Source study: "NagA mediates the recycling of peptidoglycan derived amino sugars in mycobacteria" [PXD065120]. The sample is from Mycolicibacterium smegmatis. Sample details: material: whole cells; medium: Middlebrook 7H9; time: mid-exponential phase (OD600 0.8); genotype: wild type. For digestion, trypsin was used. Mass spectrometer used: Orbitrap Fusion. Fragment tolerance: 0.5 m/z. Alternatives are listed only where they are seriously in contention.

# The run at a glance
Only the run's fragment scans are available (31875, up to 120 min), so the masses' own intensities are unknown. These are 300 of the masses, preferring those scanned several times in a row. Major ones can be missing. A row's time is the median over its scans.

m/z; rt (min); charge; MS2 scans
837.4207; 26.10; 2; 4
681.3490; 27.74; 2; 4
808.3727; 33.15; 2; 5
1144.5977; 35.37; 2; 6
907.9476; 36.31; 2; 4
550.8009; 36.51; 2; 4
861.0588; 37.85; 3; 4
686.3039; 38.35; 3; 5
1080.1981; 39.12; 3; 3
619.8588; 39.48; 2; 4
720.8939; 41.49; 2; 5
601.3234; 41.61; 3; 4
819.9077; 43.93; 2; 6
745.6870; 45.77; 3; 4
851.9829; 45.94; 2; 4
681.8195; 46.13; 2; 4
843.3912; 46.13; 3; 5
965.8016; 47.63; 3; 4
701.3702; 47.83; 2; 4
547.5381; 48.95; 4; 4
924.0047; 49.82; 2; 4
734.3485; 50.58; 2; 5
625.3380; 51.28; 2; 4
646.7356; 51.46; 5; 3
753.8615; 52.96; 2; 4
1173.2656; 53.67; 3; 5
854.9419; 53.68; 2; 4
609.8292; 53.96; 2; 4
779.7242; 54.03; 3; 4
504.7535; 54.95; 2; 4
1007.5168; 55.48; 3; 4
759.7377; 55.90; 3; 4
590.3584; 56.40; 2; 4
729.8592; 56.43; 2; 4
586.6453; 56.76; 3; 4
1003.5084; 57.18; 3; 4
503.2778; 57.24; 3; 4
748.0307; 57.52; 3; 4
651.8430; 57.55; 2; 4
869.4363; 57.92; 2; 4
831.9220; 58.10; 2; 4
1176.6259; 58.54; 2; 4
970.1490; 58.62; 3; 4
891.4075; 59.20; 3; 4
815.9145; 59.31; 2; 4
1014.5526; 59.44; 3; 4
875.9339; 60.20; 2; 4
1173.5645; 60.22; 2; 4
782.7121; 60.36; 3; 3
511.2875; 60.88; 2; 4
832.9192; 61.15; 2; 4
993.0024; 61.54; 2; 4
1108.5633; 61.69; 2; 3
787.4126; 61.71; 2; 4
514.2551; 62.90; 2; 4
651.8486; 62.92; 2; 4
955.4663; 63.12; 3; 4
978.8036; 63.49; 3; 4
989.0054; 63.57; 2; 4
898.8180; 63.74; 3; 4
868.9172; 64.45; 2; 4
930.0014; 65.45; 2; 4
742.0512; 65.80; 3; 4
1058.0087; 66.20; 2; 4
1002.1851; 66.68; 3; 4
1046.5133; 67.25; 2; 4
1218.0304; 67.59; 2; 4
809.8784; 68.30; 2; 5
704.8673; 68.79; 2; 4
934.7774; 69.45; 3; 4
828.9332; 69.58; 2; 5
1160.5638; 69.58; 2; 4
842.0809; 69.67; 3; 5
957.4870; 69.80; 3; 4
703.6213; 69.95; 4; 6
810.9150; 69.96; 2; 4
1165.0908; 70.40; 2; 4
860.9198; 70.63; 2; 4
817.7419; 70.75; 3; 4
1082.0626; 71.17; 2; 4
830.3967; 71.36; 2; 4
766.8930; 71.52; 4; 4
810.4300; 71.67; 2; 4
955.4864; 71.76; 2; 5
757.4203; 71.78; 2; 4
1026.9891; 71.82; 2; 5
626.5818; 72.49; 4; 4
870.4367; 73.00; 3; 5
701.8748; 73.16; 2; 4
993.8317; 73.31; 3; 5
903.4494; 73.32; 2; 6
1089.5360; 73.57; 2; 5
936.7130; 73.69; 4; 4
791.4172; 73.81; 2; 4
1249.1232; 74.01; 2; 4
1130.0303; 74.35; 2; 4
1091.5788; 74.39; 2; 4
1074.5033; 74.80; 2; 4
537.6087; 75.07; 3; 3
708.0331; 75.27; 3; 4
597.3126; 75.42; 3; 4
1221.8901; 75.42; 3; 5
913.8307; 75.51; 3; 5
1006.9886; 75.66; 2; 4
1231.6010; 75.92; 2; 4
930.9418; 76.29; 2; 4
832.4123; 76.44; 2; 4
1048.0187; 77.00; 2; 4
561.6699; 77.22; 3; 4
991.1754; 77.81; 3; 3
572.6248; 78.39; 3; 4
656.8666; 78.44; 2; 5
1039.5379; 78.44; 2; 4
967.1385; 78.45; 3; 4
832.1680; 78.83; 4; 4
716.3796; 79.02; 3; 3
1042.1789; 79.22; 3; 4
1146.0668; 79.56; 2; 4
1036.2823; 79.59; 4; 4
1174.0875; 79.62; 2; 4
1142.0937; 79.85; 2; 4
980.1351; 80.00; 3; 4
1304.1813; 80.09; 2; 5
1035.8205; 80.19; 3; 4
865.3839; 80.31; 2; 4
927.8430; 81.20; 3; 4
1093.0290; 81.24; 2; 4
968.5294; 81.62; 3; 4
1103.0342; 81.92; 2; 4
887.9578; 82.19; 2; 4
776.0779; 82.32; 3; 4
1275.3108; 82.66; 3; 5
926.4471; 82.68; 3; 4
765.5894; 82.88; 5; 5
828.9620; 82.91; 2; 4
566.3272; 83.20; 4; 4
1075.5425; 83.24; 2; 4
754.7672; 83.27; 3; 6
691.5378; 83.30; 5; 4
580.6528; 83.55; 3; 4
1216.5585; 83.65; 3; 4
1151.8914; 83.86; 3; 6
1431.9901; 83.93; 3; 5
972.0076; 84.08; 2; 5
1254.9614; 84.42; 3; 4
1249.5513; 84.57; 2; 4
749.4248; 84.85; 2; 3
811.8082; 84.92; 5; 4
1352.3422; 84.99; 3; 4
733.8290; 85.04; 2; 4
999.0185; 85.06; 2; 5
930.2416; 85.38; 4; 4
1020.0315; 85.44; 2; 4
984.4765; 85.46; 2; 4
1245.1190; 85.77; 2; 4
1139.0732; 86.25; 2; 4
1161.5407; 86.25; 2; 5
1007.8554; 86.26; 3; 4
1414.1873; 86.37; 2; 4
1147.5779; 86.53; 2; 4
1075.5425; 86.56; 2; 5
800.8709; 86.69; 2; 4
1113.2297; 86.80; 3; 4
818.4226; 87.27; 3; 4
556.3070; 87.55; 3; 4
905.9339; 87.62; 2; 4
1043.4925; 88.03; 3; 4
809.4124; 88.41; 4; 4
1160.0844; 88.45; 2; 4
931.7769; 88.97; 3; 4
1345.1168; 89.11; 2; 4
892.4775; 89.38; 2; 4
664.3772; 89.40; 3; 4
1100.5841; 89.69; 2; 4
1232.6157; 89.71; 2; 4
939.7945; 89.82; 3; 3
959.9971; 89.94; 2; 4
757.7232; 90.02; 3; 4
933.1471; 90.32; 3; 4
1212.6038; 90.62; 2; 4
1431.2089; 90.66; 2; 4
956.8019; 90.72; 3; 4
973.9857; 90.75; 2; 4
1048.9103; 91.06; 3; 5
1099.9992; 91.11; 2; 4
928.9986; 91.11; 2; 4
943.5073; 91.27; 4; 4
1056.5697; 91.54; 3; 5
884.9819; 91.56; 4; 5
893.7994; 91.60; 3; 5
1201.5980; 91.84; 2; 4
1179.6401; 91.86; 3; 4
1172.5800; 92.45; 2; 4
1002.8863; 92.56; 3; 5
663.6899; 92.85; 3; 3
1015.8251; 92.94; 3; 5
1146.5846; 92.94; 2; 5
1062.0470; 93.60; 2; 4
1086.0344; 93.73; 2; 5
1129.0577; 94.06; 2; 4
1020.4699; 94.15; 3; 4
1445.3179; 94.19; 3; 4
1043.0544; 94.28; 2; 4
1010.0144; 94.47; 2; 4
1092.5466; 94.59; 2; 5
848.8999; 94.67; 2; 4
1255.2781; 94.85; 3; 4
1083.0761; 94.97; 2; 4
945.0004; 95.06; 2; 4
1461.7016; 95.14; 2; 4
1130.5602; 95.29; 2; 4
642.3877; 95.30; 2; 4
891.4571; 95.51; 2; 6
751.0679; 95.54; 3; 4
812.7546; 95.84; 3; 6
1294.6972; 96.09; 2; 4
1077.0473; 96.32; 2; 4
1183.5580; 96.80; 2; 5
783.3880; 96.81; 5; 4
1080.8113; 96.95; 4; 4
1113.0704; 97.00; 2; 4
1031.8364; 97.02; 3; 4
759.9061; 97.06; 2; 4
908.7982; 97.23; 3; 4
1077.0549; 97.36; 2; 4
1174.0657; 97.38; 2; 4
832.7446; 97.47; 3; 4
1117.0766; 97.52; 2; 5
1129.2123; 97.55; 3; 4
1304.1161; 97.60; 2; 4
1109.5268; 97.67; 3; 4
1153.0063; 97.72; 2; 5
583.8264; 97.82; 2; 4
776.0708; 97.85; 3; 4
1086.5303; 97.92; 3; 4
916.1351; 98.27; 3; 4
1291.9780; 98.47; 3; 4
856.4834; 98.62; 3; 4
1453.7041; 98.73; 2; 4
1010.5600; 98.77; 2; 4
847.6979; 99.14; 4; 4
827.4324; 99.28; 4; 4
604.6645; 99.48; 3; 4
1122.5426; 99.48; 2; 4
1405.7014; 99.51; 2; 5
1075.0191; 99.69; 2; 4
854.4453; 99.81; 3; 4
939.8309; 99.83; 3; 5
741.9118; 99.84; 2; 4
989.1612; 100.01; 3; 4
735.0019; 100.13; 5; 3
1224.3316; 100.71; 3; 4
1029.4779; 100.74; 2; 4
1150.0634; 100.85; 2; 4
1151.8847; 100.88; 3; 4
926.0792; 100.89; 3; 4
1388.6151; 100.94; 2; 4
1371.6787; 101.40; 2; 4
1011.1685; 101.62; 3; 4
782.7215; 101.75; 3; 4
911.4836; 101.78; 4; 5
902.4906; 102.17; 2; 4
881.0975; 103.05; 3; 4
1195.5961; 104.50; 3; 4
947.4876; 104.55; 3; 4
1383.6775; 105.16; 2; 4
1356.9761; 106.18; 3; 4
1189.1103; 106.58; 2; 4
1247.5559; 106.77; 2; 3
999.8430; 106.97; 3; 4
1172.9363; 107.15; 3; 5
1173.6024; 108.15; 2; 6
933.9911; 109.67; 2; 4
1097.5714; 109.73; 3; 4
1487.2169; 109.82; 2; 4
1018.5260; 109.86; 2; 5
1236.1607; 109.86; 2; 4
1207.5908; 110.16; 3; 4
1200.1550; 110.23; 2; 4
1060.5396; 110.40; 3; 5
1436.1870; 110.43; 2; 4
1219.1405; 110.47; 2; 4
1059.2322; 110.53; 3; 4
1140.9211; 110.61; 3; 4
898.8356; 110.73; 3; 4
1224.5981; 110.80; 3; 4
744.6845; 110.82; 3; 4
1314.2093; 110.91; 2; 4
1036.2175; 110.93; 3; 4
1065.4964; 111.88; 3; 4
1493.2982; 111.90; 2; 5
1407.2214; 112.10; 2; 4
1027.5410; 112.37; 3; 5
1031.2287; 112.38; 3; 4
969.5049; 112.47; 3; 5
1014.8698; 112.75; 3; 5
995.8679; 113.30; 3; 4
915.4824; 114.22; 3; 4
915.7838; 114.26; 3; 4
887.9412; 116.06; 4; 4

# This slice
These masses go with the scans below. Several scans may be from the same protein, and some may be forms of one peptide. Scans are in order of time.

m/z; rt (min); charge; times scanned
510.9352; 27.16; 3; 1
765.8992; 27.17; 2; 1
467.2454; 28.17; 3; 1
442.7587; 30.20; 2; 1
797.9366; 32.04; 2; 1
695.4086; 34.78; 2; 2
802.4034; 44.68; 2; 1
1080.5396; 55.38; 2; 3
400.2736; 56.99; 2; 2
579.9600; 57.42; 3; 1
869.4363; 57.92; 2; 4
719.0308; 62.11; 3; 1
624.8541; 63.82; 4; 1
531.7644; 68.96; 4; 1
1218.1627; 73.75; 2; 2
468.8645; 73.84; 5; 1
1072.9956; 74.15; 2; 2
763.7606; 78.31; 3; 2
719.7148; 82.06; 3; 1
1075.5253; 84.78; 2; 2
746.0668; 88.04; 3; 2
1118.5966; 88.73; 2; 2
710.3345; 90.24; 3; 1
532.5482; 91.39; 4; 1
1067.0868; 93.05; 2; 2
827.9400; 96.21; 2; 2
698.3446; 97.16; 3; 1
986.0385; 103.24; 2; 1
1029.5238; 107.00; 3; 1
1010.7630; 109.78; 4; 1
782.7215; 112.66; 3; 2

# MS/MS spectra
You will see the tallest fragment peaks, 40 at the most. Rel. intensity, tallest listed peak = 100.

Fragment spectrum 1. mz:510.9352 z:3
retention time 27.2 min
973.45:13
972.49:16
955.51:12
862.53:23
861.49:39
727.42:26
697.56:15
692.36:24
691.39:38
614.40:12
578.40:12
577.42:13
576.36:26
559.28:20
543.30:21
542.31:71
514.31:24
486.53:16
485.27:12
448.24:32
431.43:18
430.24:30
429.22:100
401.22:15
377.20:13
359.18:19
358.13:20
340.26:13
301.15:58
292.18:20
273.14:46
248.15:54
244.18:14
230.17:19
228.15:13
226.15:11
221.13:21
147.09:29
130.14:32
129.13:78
Peaks accounted for: 147.09 is y1 +K, 248.15 is y2 +T, 377.20 is y3 +E, 448.24 is y4 +A, 576.36 is y5 +K, 691.39 is y6 +D, 861.49 is y8 +GL, 697.56 is y13++, 301.15 is b2 +HY, 358.13 is b3 +G, 429.22 is b4 +A, 727.42 is b7 +LQG, 955.51 is b9 +LD, 129.13 is y1-H2O, 230.17 is y2-H2O, 559.28 is y5-NH3, 972.49 is y9-NH3, 340.26 is b3-H2O, 273.14 is a2, 401.22 is a4, 514.31 is a5, 542.31 is b5 or b10++, 577.42 is y5 isotope, 862.53 is y8 isotope, 973.45 is y9-NH3 isotope
First choice: HYGALQGLDKAETK (prob. 99%)
Protein: 2,3-bisphosphoglycerate-dependent phosphoglycerate mutase (gpmA, A0QR00)

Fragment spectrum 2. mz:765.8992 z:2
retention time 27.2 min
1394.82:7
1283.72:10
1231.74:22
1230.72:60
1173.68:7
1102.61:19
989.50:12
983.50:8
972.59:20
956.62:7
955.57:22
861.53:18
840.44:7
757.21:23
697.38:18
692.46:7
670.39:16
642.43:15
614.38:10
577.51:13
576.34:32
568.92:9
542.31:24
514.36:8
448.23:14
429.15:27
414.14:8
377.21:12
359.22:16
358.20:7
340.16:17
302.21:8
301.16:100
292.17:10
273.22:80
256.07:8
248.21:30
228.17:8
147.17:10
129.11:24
The same neutral mass as scan 1, in a different charge state and at about the same time. The peaks in common include that scan's b9, y1, y2, y3, y4, y5, y8 and y13++.
Peaks accounted for: 147.17 is y1 +K, 248.21 is y2 +T, 377.21 is y3 +E, 448.23 is y4 +A, 576.34 is y5 +K, 861.53 is y8 +GLD, 989.50 is y9 +Q, 1102.61 is y10 +L, 1173.68 is y11 +A, 1230.72 is y12 +G, 697.38 is y13++ +Y, 301.16 is b2 +HY, 358.20 is b3 +G, 429.15 is b4 +A, 542.31 is b5 +L, 670.39 is b6 +Q, 840.44 is b8 +GL, 955.57 is b9 +D, 1283.72 is b12 +KAE, 129.11 is y1-H2O, 359.22 is y3-H2O, 972.59 is y9-NH3, 340.16 is b3-H2O, 273.22 is a2, 514.36 is a5, 642.43 is a6 or b12++, 757.21 is prec-H2O++, 577.51 is y5 isotope, 956.62 is b9 isotope, 1231.74 is y12 isotope
First choice: HYGALQGLDKAETK (prob. 99%)
Protein: 2,3-bisphosphoglycerate-dependent phosphoglycerate mutase (gpmA, A0QR00)

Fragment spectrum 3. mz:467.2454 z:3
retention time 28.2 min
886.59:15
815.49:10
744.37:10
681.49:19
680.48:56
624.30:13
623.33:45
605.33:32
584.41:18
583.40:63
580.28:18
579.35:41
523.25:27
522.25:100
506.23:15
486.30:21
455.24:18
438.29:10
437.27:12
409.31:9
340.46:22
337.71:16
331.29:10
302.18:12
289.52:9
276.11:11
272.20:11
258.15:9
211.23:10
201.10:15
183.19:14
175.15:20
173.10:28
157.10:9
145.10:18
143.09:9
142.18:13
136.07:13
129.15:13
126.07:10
Peaks accounted for: 276.11 is y2 +EK, 486.30 is y4 +PI, 583.40 is y5 +P, 680.48 is y6 +P, 522.25 is b4, 623.33 is b5 +T, 409.31 is b7++ +PP, 506.23 is b9++ +PP, 258.15 is y2-H2O, 605.33 is b5-H2O, 129.15 is a1 or y1-H2O, 136.07 is imm(Y), 523.25 is b4 isotope, 584.41 is y5 isotope, 624.30 is b5 isotope, 681.49 is y6 isotope
First choice: RSYDTPPPPIEK (prob. 99%)
Protein: 2,3-bisphosphoglycerate-dependent phosphoglycerate mutase (gpmA, A0QR00)

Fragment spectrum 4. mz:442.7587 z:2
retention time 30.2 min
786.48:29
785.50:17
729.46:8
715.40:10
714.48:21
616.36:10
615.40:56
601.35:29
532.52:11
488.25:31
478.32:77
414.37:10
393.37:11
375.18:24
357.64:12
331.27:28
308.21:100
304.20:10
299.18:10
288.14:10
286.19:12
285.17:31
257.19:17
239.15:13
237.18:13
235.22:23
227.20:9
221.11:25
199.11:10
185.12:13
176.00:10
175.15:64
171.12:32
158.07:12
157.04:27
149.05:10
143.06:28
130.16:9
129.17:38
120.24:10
Peaks accounted for: 175.15 is y1 +R, 331.27 is y3 +GV, 478.32 is y4 +F, 615.40 is y5 +H, 308.21 is y5++, 714.48 is y6 +V, 785.50 is y7 +A, 393.37 is y7++, 171.12 is b2 +VA, 257.19 is y2-NH3, 120.24 is imm(F), 616.36 is y5 isotope, 715.40 is y6 isotope
First choice: VAVHFGVR (prob. 99%)
Protein: Amino acid aldolase or racemase-like protein (D-serine dehydratase) (MSMEI_3698, I7G3L7)

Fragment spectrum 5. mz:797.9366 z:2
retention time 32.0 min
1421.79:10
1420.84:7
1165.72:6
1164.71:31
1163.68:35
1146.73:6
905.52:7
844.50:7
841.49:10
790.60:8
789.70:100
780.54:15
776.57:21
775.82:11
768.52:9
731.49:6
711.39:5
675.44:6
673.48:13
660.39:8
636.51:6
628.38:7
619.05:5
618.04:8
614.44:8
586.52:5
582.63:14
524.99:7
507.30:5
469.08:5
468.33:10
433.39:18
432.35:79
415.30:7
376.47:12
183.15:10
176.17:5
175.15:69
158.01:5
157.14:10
Peaks accounted for: 175.15 is y1 +R, 432.35 is y4 +AAD, 660.39 is y6 +LD, 731.49 is y7 +A, 844.50 is y8 +L, 614.44 is b6, 376.47 is b7++ +H, 468.33 is b9++ +LA, 524.99 is b10++ +L, 1163.68 is b11 +D, 582.63 is b11++, 618.04 is b12++ +A, 157.14 is y1-H2O, 415.30 is y4-NH3, 675.44 is y13-H2O++, 1421.79 is y14-NH3, 1146.73 is b11-NH3, 586.52 is a6, 433.39 is y4 isotope, 1164.71 is b11 isotope
First choice: RAITTAHLALDAADR (prob. 99%)
Protein: 2,3-bisphosphoglycerate-dependent phosphoglycerate mutase (gpmA, A0QR00)

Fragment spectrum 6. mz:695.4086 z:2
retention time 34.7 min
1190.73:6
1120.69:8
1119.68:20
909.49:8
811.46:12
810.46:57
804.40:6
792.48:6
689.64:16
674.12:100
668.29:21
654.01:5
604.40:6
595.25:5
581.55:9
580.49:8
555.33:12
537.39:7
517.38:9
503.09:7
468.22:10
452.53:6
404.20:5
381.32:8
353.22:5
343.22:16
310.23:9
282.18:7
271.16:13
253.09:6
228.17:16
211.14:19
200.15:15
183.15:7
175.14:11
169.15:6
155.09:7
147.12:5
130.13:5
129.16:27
Peaks accounted for: 147.12 is y1 +K, 343.22 is y3 +PV, 555.33 is y5 +PD, 810.46 is y8 +PGT, 909.49 is y9 +V, 1119.68 is y11 +PL, 1190.73 is y12 +A, 200.15 is b2 +AK, 271.16 is b3 +A, 580.49 is b6 +PLV, 129.16 is y1-H2O, 228.17 is y2-H2O, 537.39 is y5-H2O, 792.48 is y8-H2O, 183.15 is b2-NH3, 253.09 is b3-H2O, 811.46 is y8 isotope, 1120.69 is y11 isotope
First choice: AKAPLVPGTPDPVK (prob. 99%)
Protein: Biotin-dependent acyl-coenzyme A carboxylase alpha3 subunit (accA3, I7G6G9)

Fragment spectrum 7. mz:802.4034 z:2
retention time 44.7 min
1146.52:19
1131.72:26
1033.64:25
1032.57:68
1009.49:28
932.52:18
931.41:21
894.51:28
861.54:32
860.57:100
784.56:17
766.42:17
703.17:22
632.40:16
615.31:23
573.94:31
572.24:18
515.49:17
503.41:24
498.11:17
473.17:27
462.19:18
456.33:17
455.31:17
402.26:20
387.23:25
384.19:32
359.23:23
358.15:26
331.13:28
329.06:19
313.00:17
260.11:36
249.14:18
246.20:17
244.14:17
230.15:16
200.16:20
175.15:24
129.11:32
Peaks accounted for: 246.20 is y2 +VK, 503.41 is y5 +GTV, 632.40 is y6 +Q(deam), 860.57 is y8 +PM, 1032.57 is y10 +TA, 1131.72 is y11 +V, 230.15 is b3 +AAS, 402.26 is b5 +GD, 473.17 is b6 +A, 572.24 is b7 +V, 129.11 is y1-H2O, 384.19 is b5-H2O, 455.31 is b6-H2O, 861.54 is y8 isotope, 1033.64 is y10 isotope
First choice: AASGDAVTAPMQ(deam)GTVVK (prob. 95%)
Protein: Biotin-dependent acyl-coenzyme A carboxylase alpha3 subunit (accA3, I7G6G9)

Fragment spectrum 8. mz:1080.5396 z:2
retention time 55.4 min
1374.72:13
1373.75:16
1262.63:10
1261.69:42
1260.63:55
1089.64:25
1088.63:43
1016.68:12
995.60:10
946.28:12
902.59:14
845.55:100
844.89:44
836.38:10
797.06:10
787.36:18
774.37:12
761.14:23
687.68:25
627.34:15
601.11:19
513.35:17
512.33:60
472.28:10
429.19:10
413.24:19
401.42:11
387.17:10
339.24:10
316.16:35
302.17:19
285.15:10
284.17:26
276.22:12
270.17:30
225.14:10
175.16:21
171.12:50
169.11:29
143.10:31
Peaks accounted for: 175.16 is y1 +R, 276.22 is y2 +T, 413.24 is y3 +H, 512.33 is y4 +V, 627.34 is y5 +D, 774.37 is y6 +F, 1088.63 is y9 +GEK, 1260.63 is y11 +GD, 1373.75 is y12 +I, 687.68 is y12++, 761.14 is y13++ +F, 844.89 is y15++ +PA, 946.28 is y17++ +SD, 995.60 is y18++ +V, 171.12 is b2 +AV, 270.17 is b3 +V, 472.28 is b5 +SD, 787.36 is b8 +PAF, 339.24 is b4-H2O, 143.10 is a2, 902.59 is y7 or y16++, 513.35 is y4 isotope, 1089.64 is y9 isotope, 1261.69 is y11 isotope, 1374.72 is y12 isotope
First choice: AVVSDPAFIGDGEKFDVHTR (prob. 99%)
Protein: Biotin-dependent acyl-coenzyme A carboxylase alpha3 subunit (accA3, I7G6G9)

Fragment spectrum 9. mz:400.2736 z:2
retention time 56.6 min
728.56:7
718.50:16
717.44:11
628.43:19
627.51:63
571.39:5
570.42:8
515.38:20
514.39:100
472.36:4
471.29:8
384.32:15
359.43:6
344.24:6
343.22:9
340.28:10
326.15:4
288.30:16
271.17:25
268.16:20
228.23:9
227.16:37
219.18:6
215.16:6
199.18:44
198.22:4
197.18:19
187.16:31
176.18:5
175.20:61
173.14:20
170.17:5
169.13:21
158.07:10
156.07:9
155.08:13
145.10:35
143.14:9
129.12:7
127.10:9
Peaks accounted for: 175.20 is y1 +R, 288.30 is y2 +L, 514.39 is y4 +IL, 627.51 is y5 +L, 728.56 is y6 +T, 173.14 is b2 +AT, 158.07 is y1-NH3, 271.17 is y2-NH3, 384.32 is y3-NH3, 155.08 is b2-H2O, 268.16 is b3-H2O, 145.10 is a2, 515.38 is y4 isotope, 628.43 is y5 isotope
First choice: ATLILLR (prob. 99%)
Protein: 2,3-bisphosphoglycerate-dependent phosphoglycerate mutase (gpmA, A0QR00)

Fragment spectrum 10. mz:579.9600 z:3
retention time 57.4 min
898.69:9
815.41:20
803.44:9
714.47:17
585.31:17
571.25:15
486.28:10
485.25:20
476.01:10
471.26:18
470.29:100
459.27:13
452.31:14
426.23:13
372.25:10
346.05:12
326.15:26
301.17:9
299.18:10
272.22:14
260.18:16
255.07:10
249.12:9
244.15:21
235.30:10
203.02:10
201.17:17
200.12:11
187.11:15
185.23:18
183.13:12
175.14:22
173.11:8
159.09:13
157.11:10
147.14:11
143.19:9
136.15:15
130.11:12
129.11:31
Peaks accounted for: 175.14 is y1 +R, 272.22 is y2 +P, 187.11 is y3++ +T, 470.29 is y4 +P, 585.31 is y5 +D, 714.47 is y6 +E, 815.41 is y7 +T, 185.23 is b2 +IA, 299.18 is b3 +N, 485.25 is b5 +GE, 452.31 is y4-H2O, 157.11 is a2 or y1-H2O, 471.26 is y4 isotope
First choice: IANGEPLDITEDPTPR (prob. 99%)
Protein: Biotin-dependent acyl-coenzyme A carboxylase alpha3 subunit (accA3, I7G6G9)

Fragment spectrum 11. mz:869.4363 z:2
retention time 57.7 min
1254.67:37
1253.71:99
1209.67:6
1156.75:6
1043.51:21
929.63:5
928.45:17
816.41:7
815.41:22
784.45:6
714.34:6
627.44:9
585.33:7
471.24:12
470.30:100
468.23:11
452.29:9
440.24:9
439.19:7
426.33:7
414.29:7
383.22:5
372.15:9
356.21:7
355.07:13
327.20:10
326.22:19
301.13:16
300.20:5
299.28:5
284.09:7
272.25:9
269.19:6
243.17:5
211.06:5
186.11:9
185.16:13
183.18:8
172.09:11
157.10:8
Same neutral mass as scan 10, at another charge and at about the same time. Shared peaks include that scan's b2, b3, y2, y4, y5, y6 and y7.
Peaks accounted for: 272.25 is y2 +PR, 470.30 is y4 +PT, 585.33 is y5 +D, 714.34 is y6 +E, 815.41 is y7 +T, 928.45 is y8 +I, 1043.51 is y9 +D, 1156.75 is y10 +L, 1253.71 is y11 +P, 627.44 is y11++, 185.16 is b2 +IA, 299.28 is b3 +N, 452.29 is y4-H2O, 468.23 is b5-NH3, 157.10 is y1-H2O or a2, 471.24 is y4 isotope, 816.41 is y7 isotope, 929.63 is y8 isotope, 1254.67 is y11 isotope
First choice: IANGEPLDITEDPTPR (prob. 99%)
Protein: Biotin-dependent acyl-coenzyme A carboxylase alpha3 subunit (accA3, I7G6G9)

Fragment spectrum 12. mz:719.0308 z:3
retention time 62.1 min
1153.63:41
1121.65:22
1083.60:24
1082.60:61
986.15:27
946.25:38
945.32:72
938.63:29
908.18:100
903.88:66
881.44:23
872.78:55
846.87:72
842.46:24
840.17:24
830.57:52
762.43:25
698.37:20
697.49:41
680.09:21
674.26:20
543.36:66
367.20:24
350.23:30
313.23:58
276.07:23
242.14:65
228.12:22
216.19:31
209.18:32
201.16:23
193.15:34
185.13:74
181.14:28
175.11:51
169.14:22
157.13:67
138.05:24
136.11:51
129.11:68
Peaks accounted for: 175.11 is y1 +R, 543.36 is y5, 830.57 is y8 +ASE, 945.32 is y9 +D, 1082.60 is y10 +H, 1153.63 is y11 +A, 762.43 is y15++, 872.78 is y17++ +GY, 908.18 is y18++ +A, 986.15 is y20++ +GV, 185.13 is b2 +LA, 242.14 is b3 +G, 228.12 is y2-H2O, 157.13 is a2 or y1-H2O, 136.11 is imm(Y), 946.25 is y9 isotope, 1083.60 is y10 isotope
First choice: LAGVAGYEGALAHDASEPSLAR (prob. 99%)
Protein: Amino acid aldolase or racemase-like protein (D-serine dehydratase) (MSMEI_3698, I7G3L7)

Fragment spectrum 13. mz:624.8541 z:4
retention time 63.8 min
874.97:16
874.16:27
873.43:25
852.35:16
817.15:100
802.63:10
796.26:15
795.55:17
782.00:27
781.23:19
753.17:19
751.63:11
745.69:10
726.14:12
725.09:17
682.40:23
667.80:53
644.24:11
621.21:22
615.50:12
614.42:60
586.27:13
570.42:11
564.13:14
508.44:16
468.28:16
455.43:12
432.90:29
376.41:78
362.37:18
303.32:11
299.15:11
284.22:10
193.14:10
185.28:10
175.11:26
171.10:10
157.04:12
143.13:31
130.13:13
Relative to scan 5, the neutral mass is about 901.53 Da heavier. The peaks in common include that scan's b6, b7++ and y1.
Peaks accounted for: 175.11 is y1 +R, 508.44 is y4 +PVH, 621.21 is y5 +I, 667.80 is y11++, 725.09 is y12++ +D, 817.15 is y14++ +AL, 873.43 is y15++ +L, 171.10 is b3++ +RAI, 614.42 is b6 +TTA, 376.41 is b7++ +H, 432.90 is b8++ +L, 157.04 is y1-H2O or y2++, 615.50 is b6 isotope
First choice: RAITTAHLALDAADRLWIPVHR (prob. 99%)
Protein: 2,3-bisphosphoglycerate-dependent phosphoglycerate mutase (gpmA, A0QR00)

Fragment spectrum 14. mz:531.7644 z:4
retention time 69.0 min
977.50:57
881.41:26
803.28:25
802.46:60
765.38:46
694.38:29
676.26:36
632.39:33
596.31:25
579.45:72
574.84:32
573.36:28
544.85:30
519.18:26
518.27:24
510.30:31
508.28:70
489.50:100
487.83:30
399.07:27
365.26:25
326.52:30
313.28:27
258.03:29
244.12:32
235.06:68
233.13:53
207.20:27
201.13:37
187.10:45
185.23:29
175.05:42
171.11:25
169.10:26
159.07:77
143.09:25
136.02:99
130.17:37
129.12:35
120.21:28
Peaks accounted for: 175.05 is y1 +R, 508.28 is y4 +PHV, 579.45 is y5 +A, 694.38 is y6 +D, 765.38 is y7 +A, 977.50 is y9 +PD, 489.50 is y9++, 187.10 is b2 +DA, 244.12 is b3 +G, 544.85 is y10-H2O++, 169.10 is b2-H2O, 596.31 is b7-H2O, 159.07 is a2, 136.02 is imm(Y)
First choice: DAGLASVAVYAEPDADAPHVR (prob. 90%)
Protein: Biotin-dependent acyl-coenzyme A carboxylase alpha3 subunit (accA3, I7G6G9)

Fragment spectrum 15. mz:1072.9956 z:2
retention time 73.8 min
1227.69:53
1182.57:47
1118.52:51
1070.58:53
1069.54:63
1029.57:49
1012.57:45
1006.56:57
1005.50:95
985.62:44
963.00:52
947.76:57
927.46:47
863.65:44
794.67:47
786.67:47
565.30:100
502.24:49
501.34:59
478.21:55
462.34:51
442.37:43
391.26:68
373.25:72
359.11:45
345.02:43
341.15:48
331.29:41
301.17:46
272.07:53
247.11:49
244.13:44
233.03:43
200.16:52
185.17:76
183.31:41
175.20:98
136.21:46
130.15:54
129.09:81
Peaks accounted for: 331.29 is y3 +LAK, 478.21 is y4 +M(ox), 565.30 is y5 +S, 1012.57 is y9, 1069.54 is y10 +G, 1182.57 is y11 +I, 247.11 is b2 +MD, 391.26 is b4 +SG, 129.09 is y1-H2O, 200.16 is y2-H2O, 1070.58 is y10 isotope
First choice: MDSGVETGSVIGGQFDSM(ox)LAK (prob. 90%)
Protein: Biotin-dependent acyl-coenzyme A carboxylase alpha3 subunit (accA3, I7G6G9)

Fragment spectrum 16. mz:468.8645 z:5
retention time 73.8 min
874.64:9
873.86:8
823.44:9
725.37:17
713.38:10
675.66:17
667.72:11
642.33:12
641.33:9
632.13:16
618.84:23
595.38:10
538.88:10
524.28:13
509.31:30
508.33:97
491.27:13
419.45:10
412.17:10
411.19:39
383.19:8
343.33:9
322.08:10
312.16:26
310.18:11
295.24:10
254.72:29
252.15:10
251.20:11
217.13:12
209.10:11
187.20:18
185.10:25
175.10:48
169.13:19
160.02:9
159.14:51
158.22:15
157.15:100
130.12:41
Compared with scan 13, the neutral mass is about 156.10 Da lighter. Shared peaks include that scan's y1, y4 and y12++.
Peaks accounted for: 175.10 is y1 +R, 312.16 is y2 +H, 411.19 is y3 +V, 508.33 is y4 +P, 254.72 is y4++, 632.13 is y10++, 725.37 is y12++ +DA, 185.10 is b2 +AI, 595.38 is b6, 491.27 is y4-NH3, 157.15 is a2, 159.14 is imm(W), 412.17 is y3 isotope, 509.31 is y4 isotope
First choice: AITTAHLALDAADRLWIPVHR (prob. 99%)
Protein: 2,3-bisphosphoglycerate-dependent phosphoglycerate mutase (gpmA, A0QR00)

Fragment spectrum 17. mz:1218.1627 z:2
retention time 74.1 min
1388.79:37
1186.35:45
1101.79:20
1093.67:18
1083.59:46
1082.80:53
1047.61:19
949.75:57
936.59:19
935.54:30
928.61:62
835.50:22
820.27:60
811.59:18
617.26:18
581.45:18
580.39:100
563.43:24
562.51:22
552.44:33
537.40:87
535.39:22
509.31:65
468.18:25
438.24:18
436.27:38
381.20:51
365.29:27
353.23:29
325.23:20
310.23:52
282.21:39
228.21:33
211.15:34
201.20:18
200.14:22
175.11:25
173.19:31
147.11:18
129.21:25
Compared with scan 6, the neutral mass is about 1045.51 Da heavier. Recurring here: scan 6's b2, b6 and y1. Shifted by that mass: scan 6's y3 to 1388.79 (y13 here).
Peaks accounted for: 147.11 is y1 +K, 365.29 is y3 +FA, 436.27 is y4 +A, 535.39 is y5 +V, 1388.79 is y13, 928.61 is y18++, 200.14 is b2 +AK, 580.39 is b6, 835.50 is b9 +PGT, 1047.61 is b11 +PD, 129.21 is y1-H2O, 562.51 is b6-H2O, 563.43 is b6-NH3, 552.44 is a6, 581.45 is b6 isotope
First choice: AKAPLVPGTPDPVKDADEVVAFAK (prob. 90%)
Protein: Biotin-dependent acyl-coenzyme A carboxylase alpha3 subunit (accA3, I7G6G9)

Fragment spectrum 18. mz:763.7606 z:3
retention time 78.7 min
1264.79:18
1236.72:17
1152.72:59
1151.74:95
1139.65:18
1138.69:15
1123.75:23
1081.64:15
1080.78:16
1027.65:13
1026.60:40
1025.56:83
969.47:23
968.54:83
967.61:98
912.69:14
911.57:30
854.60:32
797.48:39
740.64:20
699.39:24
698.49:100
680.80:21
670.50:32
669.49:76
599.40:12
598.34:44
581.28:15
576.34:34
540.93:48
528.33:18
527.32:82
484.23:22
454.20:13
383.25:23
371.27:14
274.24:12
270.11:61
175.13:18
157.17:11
Peaks accounted for: 175.13 is y1 +R, 274.24 is y2 +V, 527.32 is y5 +PGV, 598.34 is y6 +A, 669.49 is y7 +A, 740.64 is y8 +A, 797.48 is y9 +G, 854.60 is y10 +G, 911.57 is y11 +G, 1025.56 is y13 +GG, 1138.69 is y14 +I, 270.11 is b2 +RL, 698.49 is b6, 967.61 is b9 +PGD, 484.23 is b9++, 1080.78 is b10 +L, 540.93 is b10++, 1151.74 is b11 +A, 576.34 is b11++, 1264.79 is b12 +I, 157.17 is y1-H2O, 371.27 is a3, 1123.75 is a11, 528.33 is y5 isotope, 599.40 is y6 isotope, 670.50 is y7 isotope, 699.39 is b6 isotope, 912.69 is y11 isotope, 1026.60 is y13 isotope, 1152.72 is b11 isotope
First choice: RLEVSLPGDLAIGGGGGAAAPGVVR (prob. 99%)
Protein: Biotin-dependent acyl-coenzyme A carboxylase alpha3 subunit (accA3, I7G6G9)

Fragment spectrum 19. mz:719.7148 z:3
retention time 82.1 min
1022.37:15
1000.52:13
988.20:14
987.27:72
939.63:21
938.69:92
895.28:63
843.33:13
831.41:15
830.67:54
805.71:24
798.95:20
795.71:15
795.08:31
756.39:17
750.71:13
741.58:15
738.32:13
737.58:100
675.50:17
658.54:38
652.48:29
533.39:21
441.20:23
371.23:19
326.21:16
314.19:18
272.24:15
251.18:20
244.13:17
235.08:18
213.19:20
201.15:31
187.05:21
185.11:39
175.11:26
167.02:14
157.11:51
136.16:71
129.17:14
Peaks accounted for: 175.11 is y1 +R, 272.24 is y2 +P, 652.48 is y11++, 737.58 is y13++ +GL, 795.08 is y14++ +D, 830.67 is y15++ +A, 895.28 is y16++ +E, 938.69 is y17++ +S, 987.27 is y18++ +P, 658.54 is y18+++, 185.11 is b2 +AL, 741.58 is b8, 157.11 is a2 or y1-H2O
First choice: ALPSEADGLSVQEFLATRPR (prob. 99%)
Protein: Amino acid aldolase or racemase-like protein (D-serine dehydratase) (MSMEI_3698, I7G3L7)

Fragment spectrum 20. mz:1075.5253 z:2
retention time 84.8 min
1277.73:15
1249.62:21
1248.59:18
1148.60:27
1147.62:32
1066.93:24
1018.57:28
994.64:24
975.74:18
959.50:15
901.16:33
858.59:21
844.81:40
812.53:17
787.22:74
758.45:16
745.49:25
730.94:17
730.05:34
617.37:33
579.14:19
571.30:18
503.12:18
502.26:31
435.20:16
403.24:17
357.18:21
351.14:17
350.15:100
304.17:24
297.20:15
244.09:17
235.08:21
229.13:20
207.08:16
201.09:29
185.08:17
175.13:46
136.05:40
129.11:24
Peaks accounted for: 175.13 is y1 +R, 304.17 is y2 +E, 403.24 is y3 +V, 502.26 is y4 +V, 617.37 is y5 +D, 745.49 is y6 +K, 858.59 is y7 +L, 1018.57 is y8 +C(cam), 1147.62 is y9 +E, 1248.59 is y10 +T, 730.05 is y12++ +PL, 787.22 is y14++ +GG, 844.81 is y15++ +D, 901.16 is y16++ +I, 235.08 is b2 +YA, 350.15 is b3 +D, 207.08 is a2, 435.20 is a4, 351.14 is b3 isotope, 1148.60 is y9 isotope
First choice: YADIDGGPLTEC(cam)LKDVVER (prob. 99%)
Protein: 2,3-bisphosphoglycerate-dependent phosphoglycerate mutase (gpmA, A0QR00)

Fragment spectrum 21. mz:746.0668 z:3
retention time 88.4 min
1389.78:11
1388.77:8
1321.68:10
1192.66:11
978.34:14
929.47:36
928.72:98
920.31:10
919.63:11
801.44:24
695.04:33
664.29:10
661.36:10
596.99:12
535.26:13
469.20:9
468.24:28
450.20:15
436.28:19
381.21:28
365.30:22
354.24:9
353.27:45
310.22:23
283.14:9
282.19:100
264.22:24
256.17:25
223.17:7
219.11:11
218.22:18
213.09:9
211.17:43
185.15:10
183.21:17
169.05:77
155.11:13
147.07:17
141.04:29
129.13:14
Against scan 17, this peptide measures about 199.13 Da lighter. Recurring here: that scan's y1, y3, y4, y13 and y18++. Moved by the same mass: scan 17's b6 to 381.21 (b4 here).
Peaks accounted for: 147.07 is y1 +K, 218.22 is y2 +A, 365.30 is y3 +F, 183.21 is y3++, 436.28 is y4 +A, 1192.66 is y11, 596.99 is y11++, 1388.77 is y13 +PV, 695.04 is y13++, 928.72 is y18++, 978.34 is y19++ +V, 169.05 is b2 +AP, 282.19 is b3 +L, 381.21 is b4 +V, 129.13 is y1-H2O, 919.63 is y18-H2O++, 264.22 is b3-H2O, 141.04 is a2, 353.27 is a4, 535.26 is y5 or b6
First choice: APLVPGTPDPVKDADEVVAFAK (prob. 99%)
Protein: Biotin-dependent acyl-coenzyme A carboxylase alpha3 subunit (accA3, I7G6G9)

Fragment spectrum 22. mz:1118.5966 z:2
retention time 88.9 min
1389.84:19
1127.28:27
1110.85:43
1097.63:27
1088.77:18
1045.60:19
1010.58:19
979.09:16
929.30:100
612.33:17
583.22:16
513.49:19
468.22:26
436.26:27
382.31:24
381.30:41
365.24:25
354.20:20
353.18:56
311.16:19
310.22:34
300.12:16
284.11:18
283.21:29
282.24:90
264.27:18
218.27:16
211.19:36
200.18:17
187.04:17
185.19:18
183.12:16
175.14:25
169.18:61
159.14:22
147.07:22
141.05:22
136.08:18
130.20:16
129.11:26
Same neutral mass as scan 21, in a different charge state and at about the same time. Recurring here: scan 21's b2, b3, b4, y1, y2, y3 and y4.
Peaks accounted for: 147.07 is y1 +K, 218.27 is y2 +A, 365.24 is y3 +F, 436.26 is y4 +A, 169.18 is b2 +AP, 282.24 is b3 +L, 381.30 is b4 +V, 1045.60 is b21++, 129.11 is y1-H2O, 200.18 is y2-H2O, 264.27 is b3-H2O, 141.05 is a2
First choice: APLVPGTPDPVKDADEVVAFAK (prob. 90%)
Protein: Biotin-dependent acyl-coenzyme A carboxylase alpha3 subunit (accA3, I7G6G9)

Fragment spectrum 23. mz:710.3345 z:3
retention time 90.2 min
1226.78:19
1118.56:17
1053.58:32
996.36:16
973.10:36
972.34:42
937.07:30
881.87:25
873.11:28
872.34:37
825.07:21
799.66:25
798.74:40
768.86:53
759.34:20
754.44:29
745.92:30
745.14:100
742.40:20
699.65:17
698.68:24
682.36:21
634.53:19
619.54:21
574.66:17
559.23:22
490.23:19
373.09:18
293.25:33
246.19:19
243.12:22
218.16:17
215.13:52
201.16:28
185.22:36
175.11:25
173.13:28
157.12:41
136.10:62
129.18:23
Peaks accounted for: 218.16 is y2 +AK, 996.36 is y9, 1053.58 is y10 +G, 490.23 is b5, 129.18 is y1-H2O, 201.16 is y2-NH3, 373.09 is b4-H2O, 759.34 is b8-H2O
First choice: MDSGVETGSVIGGQFDSMLAK (prob. 90%)
Protein: Biotin-dependent acyl-coenzyme A carboxylase alpha3 subunit (accA3, I7G6G9)

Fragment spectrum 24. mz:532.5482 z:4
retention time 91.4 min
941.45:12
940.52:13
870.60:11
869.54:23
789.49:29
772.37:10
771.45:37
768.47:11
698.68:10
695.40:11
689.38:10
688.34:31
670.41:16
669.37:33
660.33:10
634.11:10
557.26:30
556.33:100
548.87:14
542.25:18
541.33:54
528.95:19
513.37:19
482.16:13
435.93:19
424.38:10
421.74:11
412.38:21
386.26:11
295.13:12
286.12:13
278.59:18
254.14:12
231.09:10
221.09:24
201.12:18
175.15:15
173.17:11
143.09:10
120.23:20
Peaks accounted for: 175.15 is y1 +R, 556.33 is y4 +PFH, 669.37 is y5 +I, 768.47 is y6 +V, 869.54 is y7 +T, 940.52 is y8 +A, 634.11 is y17+++, 412.38 is b4, 541.33 is b5 +E, 688.34 is b6 +F, 789.49 is b7 +T, 771.45 is b7-H2O, 528.95 is b10-H2O++, 513.37 is a5, 120.23 is imm(F), 542.25 is b5 isotope, 557.26 is y4 isotope, 689.38 is b6 isotope, 772.37 is b7-H2O isotope, 870.60 is y7 isotope
First choice: RALAEFTVEGLATVIPFHR (prob. 99%)
Protein: Biotin-dependent acyl-coenzyme A carboxylase alpha3 subunit (accA3, I7G6G9)

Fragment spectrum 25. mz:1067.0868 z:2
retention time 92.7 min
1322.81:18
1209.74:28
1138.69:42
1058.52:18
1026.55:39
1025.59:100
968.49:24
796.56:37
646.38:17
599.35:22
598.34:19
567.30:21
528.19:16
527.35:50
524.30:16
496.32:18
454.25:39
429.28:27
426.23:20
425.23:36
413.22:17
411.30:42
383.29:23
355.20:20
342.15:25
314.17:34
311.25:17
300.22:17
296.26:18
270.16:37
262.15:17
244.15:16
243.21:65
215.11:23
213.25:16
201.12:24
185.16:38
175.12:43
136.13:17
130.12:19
Compared with scan 18, the neutral mass is about 156.10 Da lighter. The peaks in common include that scan's y1, y5, y6, y13 and y14.
Peaks accounted for: 175.12 is y1 +R, 527.35 is y5, 598.34 is y6 +A, 968.49 is y12, 1025.59 is y13 +G, 1138.69 is y14 +I, 1209.74 is y15 +A, 1322.81 is y16 +L, 796.56 is y19++ +PGD, 243.21 is b2 +LE, 342.15 is b3 +V, 429.28 is b4 +S, 355.20 is y3-H2O, 413.22 is y4-NH3, 411.30 is b4-H2O, 524.30 is b5-H2O, 215.11 is a2, 314.17 is a3, 528.19 is y5 isotope, 1026.55 is y13 isotope
First choice: LEVSLPGDLAIGGGGGAAAPGVVR (prob. 99%)
Protein: Biotin-dependent acyl-coenzyme A carboxylase alpha3 subunit (accA3, I7G6G9)

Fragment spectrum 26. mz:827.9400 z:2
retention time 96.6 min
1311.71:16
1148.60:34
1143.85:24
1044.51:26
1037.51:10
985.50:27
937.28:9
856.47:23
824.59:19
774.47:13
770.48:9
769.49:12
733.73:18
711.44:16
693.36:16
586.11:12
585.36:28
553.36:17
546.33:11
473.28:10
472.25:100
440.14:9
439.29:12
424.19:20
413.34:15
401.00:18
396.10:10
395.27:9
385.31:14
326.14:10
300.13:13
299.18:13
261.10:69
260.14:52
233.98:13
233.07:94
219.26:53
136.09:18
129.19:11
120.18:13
Peaks accounted for: 260.14 is y2 +LK, 472.25 is y4 +PD, 585.36 is y5 +L, 769.49 is y7 +AI, 385.31 is y7++, 856.47 is y8 +S, 985.50 is y9 +E, 1148.60 is y10 +Y, 1311.71 is y11 +Y, 326.14 is b3-H2O, 219.26 is a2, 136.09 is imm(Y), 473.28 is y4 isotope
First choice: FVPYYESAILPDLK (prob. 99%)
Protein: 2,3-bisphosphoglycerate-dependent phosphoglycerate mutase (gpmA, A0QR00)

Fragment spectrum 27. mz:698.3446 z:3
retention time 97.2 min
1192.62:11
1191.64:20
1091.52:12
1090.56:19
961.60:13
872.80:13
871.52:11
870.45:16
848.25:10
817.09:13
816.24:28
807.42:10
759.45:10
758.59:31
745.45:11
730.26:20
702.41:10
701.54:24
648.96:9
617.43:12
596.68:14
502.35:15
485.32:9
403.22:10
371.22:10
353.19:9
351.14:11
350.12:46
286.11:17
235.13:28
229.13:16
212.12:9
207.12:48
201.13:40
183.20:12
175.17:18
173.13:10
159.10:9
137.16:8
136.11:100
Relative to scan 20, this peptide measures about 57.02 Da lighter. The peaks in common include that scan's b2, b3, y1, y3, y4, y5 and y6. Moved by the same mass, divided by the ion's charge: scan 20's y8 to 961.60, y9 to 1090.56, y10 to 1191.64, y12++ to 701.54, y14++ to 758.59.
Peaks accounted for: 175.17 is y1 +R, 403.22 is y3 +VE, 502.35 is y4 +V, 617.43 is y5 +D, 745.45 is y6 +K, 961.60 is y8 +CL, 1090.56 is y9 +E, 1191.64 is y10 +T, 596.68 is y10++, 701.54 is y12++ +PL, 758.59 is y14++ +GG, 816.24 is y15++ +D, 872.80 is y16++ +I, 235.13 is b2 +YA, 350.12 is b3 +D, 286.11 is y2-H2O, 485.32 is y4-NH3, 207.12 is a2, 136.11 is imm(Y), 351.14 is b3 isotope, 1091.52 is y9 isotope, 1192.62 is y10 isotope
First choice: YADIDGGPLTECLKDVVER (prob. 99%)
Protein: 2,3-bisphosphoglycerate-dependent phosphoglycerate mutase (gpmA, A0QR00)

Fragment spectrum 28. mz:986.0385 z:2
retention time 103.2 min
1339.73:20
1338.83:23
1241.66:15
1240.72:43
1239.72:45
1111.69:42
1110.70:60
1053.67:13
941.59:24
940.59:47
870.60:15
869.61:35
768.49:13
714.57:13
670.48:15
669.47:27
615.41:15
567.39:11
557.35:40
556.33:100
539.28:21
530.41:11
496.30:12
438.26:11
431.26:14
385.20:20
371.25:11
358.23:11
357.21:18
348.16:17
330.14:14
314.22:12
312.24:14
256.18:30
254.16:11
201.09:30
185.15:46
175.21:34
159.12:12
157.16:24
Compared with scan 24, the neutral mass is about 156.10 Da lighter. Shared peaks include scan 24's y1, y4, y5, y6, y7 and y8. Shifted by that mass: scan 24's b4 to 256.18 (b3 here), b5 to 385.20 (b4 here).
Peaks accounted for: 175.21 is y1 +R, 312.24 is y2 +H, 556.33 is y4 +PF, 669.47 is y5 +I, 768.49 is y6 +V, 869.61 is y7 +T, 940.59 is y8 +A, 1053.67 is y9 +L, 1110.70 is y10 +G, 1239.72 is y11 +E, 1338.83 is y12 +V, 185.15 is b2 +AL, 256.18 is b3 +A, 385.20 is b4 +E, 539.28 is y4-NH3, 615.41 is b6-H2O, 714.57 is b7-H2O, 357.21 is a4, 157.16 is a2 or y1-H2O, 557.35 is y4 isotope, 670.48 is y5 isotope, 870.60 is y7 isotope, 941.59 is y8 isotope, 1111.69 is y10 isotope, 1240.72 is y11 isotope, 1339.73 is y12 isotope
First choice: ALAEFTVEGLATVIPFHR (prob. 99%)
Protein: Biotin-dependent acyl-coenzyme A carboxylase alpha3 subunit (accA3, I7G6G9)

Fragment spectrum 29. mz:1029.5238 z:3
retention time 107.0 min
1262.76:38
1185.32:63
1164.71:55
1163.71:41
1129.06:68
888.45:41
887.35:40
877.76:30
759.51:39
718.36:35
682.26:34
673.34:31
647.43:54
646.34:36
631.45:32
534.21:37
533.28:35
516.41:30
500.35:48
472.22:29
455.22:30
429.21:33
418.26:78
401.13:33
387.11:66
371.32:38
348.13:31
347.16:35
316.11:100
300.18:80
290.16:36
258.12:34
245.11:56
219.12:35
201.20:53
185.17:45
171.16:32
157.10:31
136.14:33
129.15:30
Peaks accounted for: 347.16 is y3 +AEK, 418.26 is y4 +A, 533.28 is y5 +D, 646.34 is y6 +L, 759.51 is y7 +I, 1163.71 is y10 +FEK, 1262.76 is y11 +V, 877.76 is y15++, 1129.06 is y21++, 1185.32 is y22++ +L, 185.17 is b2 +LA, 300.18 is b3 +D, 429.21 is b4 +E, 500.35 is b5 +A, 647.43 is b6 +F, 718.36 is b7 +A, 888.45 is b9 +LG, 1164.71 is b22++, 129.15 is y1-H2O, 157.10 is a2, 472.22 is a5, 136.14 is imm(Y)
First choice: LADEAFALGGQTSAESYLVFEKILDAAEK (prob. 99%)
Protein: Biotin-dependent acyl-coenzyme A carboxylase alpha3 subunit (accA3, I7G6G9)

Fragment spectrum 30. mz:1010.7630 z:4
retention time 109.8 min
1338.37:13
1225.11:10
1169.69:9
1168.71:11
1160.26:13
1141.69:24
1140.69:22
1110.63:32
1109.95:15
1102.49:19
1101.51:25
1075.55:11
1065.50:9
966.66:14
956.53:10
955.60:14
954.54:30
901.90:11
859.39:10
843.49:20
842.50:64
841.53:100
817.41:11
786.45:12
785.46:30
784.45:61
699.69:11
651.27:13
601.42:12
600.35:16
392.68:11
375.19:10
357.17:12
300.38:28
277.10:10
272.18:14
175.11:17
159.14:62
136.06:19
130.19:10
Peaks accounted for: 175.11 is y1 +R, 375.19 is y3 +SI, 600.35 is y5 +PQ, 784.45 is y7 +PS, 392.68 is y7++, 841.53 is y8 +G, 954.54 is y9 +I, 1140.69 is y10 +W, 651.27 is b7, 901.90 is b18++, 1109.95 is b22++, 357.17 is y3-H2O, 1168.71 is y22-H2O++, 1065.50 is b21-H2O++, 136.06 is imm(Y), 159.14 is imm(W), 785.46 is y7 isotope, 842.50 is y8 isotope, 955.60 is y9 isotope
First choice: SGANAIHPGYGFLSENADFAQAVIDAGLIWIGPSPQSIR (prob. 90%)
Protein: Biotin-dependent acyl-coenzyme A carboxylase alpha3 subunit (accA3, I7G6G9)

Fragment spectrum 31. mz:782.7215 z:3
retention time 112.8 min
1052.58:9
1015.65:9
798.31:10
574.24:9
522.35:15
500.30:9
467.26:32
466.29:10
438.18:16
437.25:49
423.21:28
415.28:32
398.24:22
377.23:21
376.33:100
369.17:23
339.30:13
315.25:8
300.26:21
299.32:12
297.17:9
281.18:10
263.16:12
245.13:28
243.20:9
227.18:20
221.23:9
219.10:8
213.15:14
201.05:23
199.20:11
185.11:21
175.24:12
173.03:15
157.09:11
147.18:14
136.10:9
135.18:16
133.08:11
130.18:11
Relative to scan 29, the neutral mass is about 740.41 Da lighter. Shared peaks include that scan's b2, b3 and b5. Shifted by that mass: scan 29's y10 to 423.21 (y3 here), y11 to 522.35 (y4 here).
Peaks accounted for: 147.18 is y1 +K, 423.21 is y3 +FE, 522.35 is y4 +V, 798.31 is y6 +YL, 185.11 is b2 +LA, 300.26 is b3 +D, 500.30 is b5 +EA, 130.18 is y1-NH3, 157.09 is a2
First choice: LADEAFALGGQTSAESYLVFEK (prob. 90%)
Protein: Biotin-dependent acyl-coenzyme A carboxylase alpha3 subunit (accA3, I7G6G9)

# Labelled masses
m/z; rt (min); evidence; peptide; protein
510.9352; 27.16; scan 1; HYGALQGLDKAETK; gpmA
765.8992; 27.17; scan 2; HYGALQGLDKAETK; gpmA
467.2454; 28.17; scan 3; RSYDTPPPPIEK; gpmA
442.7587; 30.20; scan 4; VAVHFGVR; Amino acid aldolase or racemase-like protein (D-serine dehydratase) (I7G3L7)
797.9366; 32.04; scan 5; RAITTAHLALDAADR; gpmA
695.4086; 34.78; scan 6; AKAPLVPGTPDPVK; accA3
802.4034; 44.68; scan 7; AASGDAVTAPMQ(deam)GTVVK; accA3
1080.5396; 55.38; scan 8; AVVSDPAFIGDGEKFDVHTR; accA3
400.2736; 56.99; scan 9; ATLILLR; gpmA
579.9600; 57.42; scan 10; IANGEPLDITEDPTPR; accA3
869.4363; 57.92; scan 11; IANGEPLDITEDPTPR; accA3
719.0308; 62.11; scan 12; LAGVAGYEGALAHDASEPSLAR; Amino acid aldolase or racemase-like protein (D-serine dehydratase) (I7G3L7)
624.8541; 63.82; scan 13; RAITTAHLALDAADRLWIPVHR; gpmA
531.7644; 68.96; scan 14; DAGLASVAVYAEPDADAPHVR; accA3
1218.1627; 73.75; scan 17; AKAPLVPGTPDPVKDADEVVAFAK; accA3
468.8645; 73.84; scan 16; AITTAHLALDAADRLWIPVHR; gpmA
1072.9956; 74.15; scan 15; MDSGVETGSVIGGQFDSM(ox)LAK; accA3
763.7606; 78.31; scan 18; RLEVSLPGDLAIGGGGGAAAPGVVR; accA3
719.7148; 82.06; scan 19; ALPSEADGLSVQEFLATRPR; Amino acid aldolase or racemase-like protein (D-serine dehydratase) (I7G3L7)
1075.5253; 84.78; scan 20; YADIDGGPLTEC(cam)LKDVVER; gpmA
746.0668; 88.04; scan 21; APLVPGTPDPVKDADEVVAFAK; accA3
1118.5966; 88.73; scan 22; APLVPGTPDPVKDADEVVAFAK; accA3
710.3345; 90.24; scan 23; MDSGVETGSVIGGQFDSMLAK; accA3
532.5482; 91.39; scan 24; RALAEFTVEGLATVIPFHR; accA3
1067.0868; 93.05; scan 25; LEVSLPGDLAIGGGGGAAAPGVVR; accA3
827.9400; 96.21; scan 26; FVPYYESAILPDLK; gpmA
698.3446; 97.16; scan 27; YADIDGGPLTECLKDVVER; gpmA
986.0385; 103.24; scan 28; ALAEFTVEGLATVIPFHR; accA3
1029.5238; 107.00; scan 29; LADEAFALGGQTSAESYLVFEKILDAAEK; accA3
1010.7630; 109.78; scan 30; SGANAIHPGYGFLSENADFAQAVIDAGLIWIGPSPQSIR; accA3
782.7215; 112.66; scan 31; LADEAFALGGQTSAESYLVFEK; accA3

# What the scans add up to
- Scans 1, 2, 3, 5, 9, 13, 16, 20, 26 and 27: 8 peptides of 2,3-bisphosphoglycerate-dependent phosphoglycerate mutase (gpmA, A0QR00). These scans cover residues 2-8, 60-81, 89-102, 115-126 and 138-170 of its 247 residues.
- Scans 4, 12 and 19: 3 peptides of Amino acid aldolase or racemase-like protein (D-serine dehydratase) (MSMEI_3698, I7G3L7). These scans cover residues 65-84, 152-159 and 250-271 of its 472 residues.
- Scans 6, 7, 8, 10, 11, 14, 15, 17, 18, 21, 22, 23, 24, 25, 28, 29, 30 and 31: 15 peptides of Biotin-dependent acyl-coenzyme A carboxylase alpha3 subunit (accA3, I7G6G9). These scans cover residues 30-118, 133-156, 322-337, 374-394, 411-449, 487-511 and 526-542 of its 598 residues.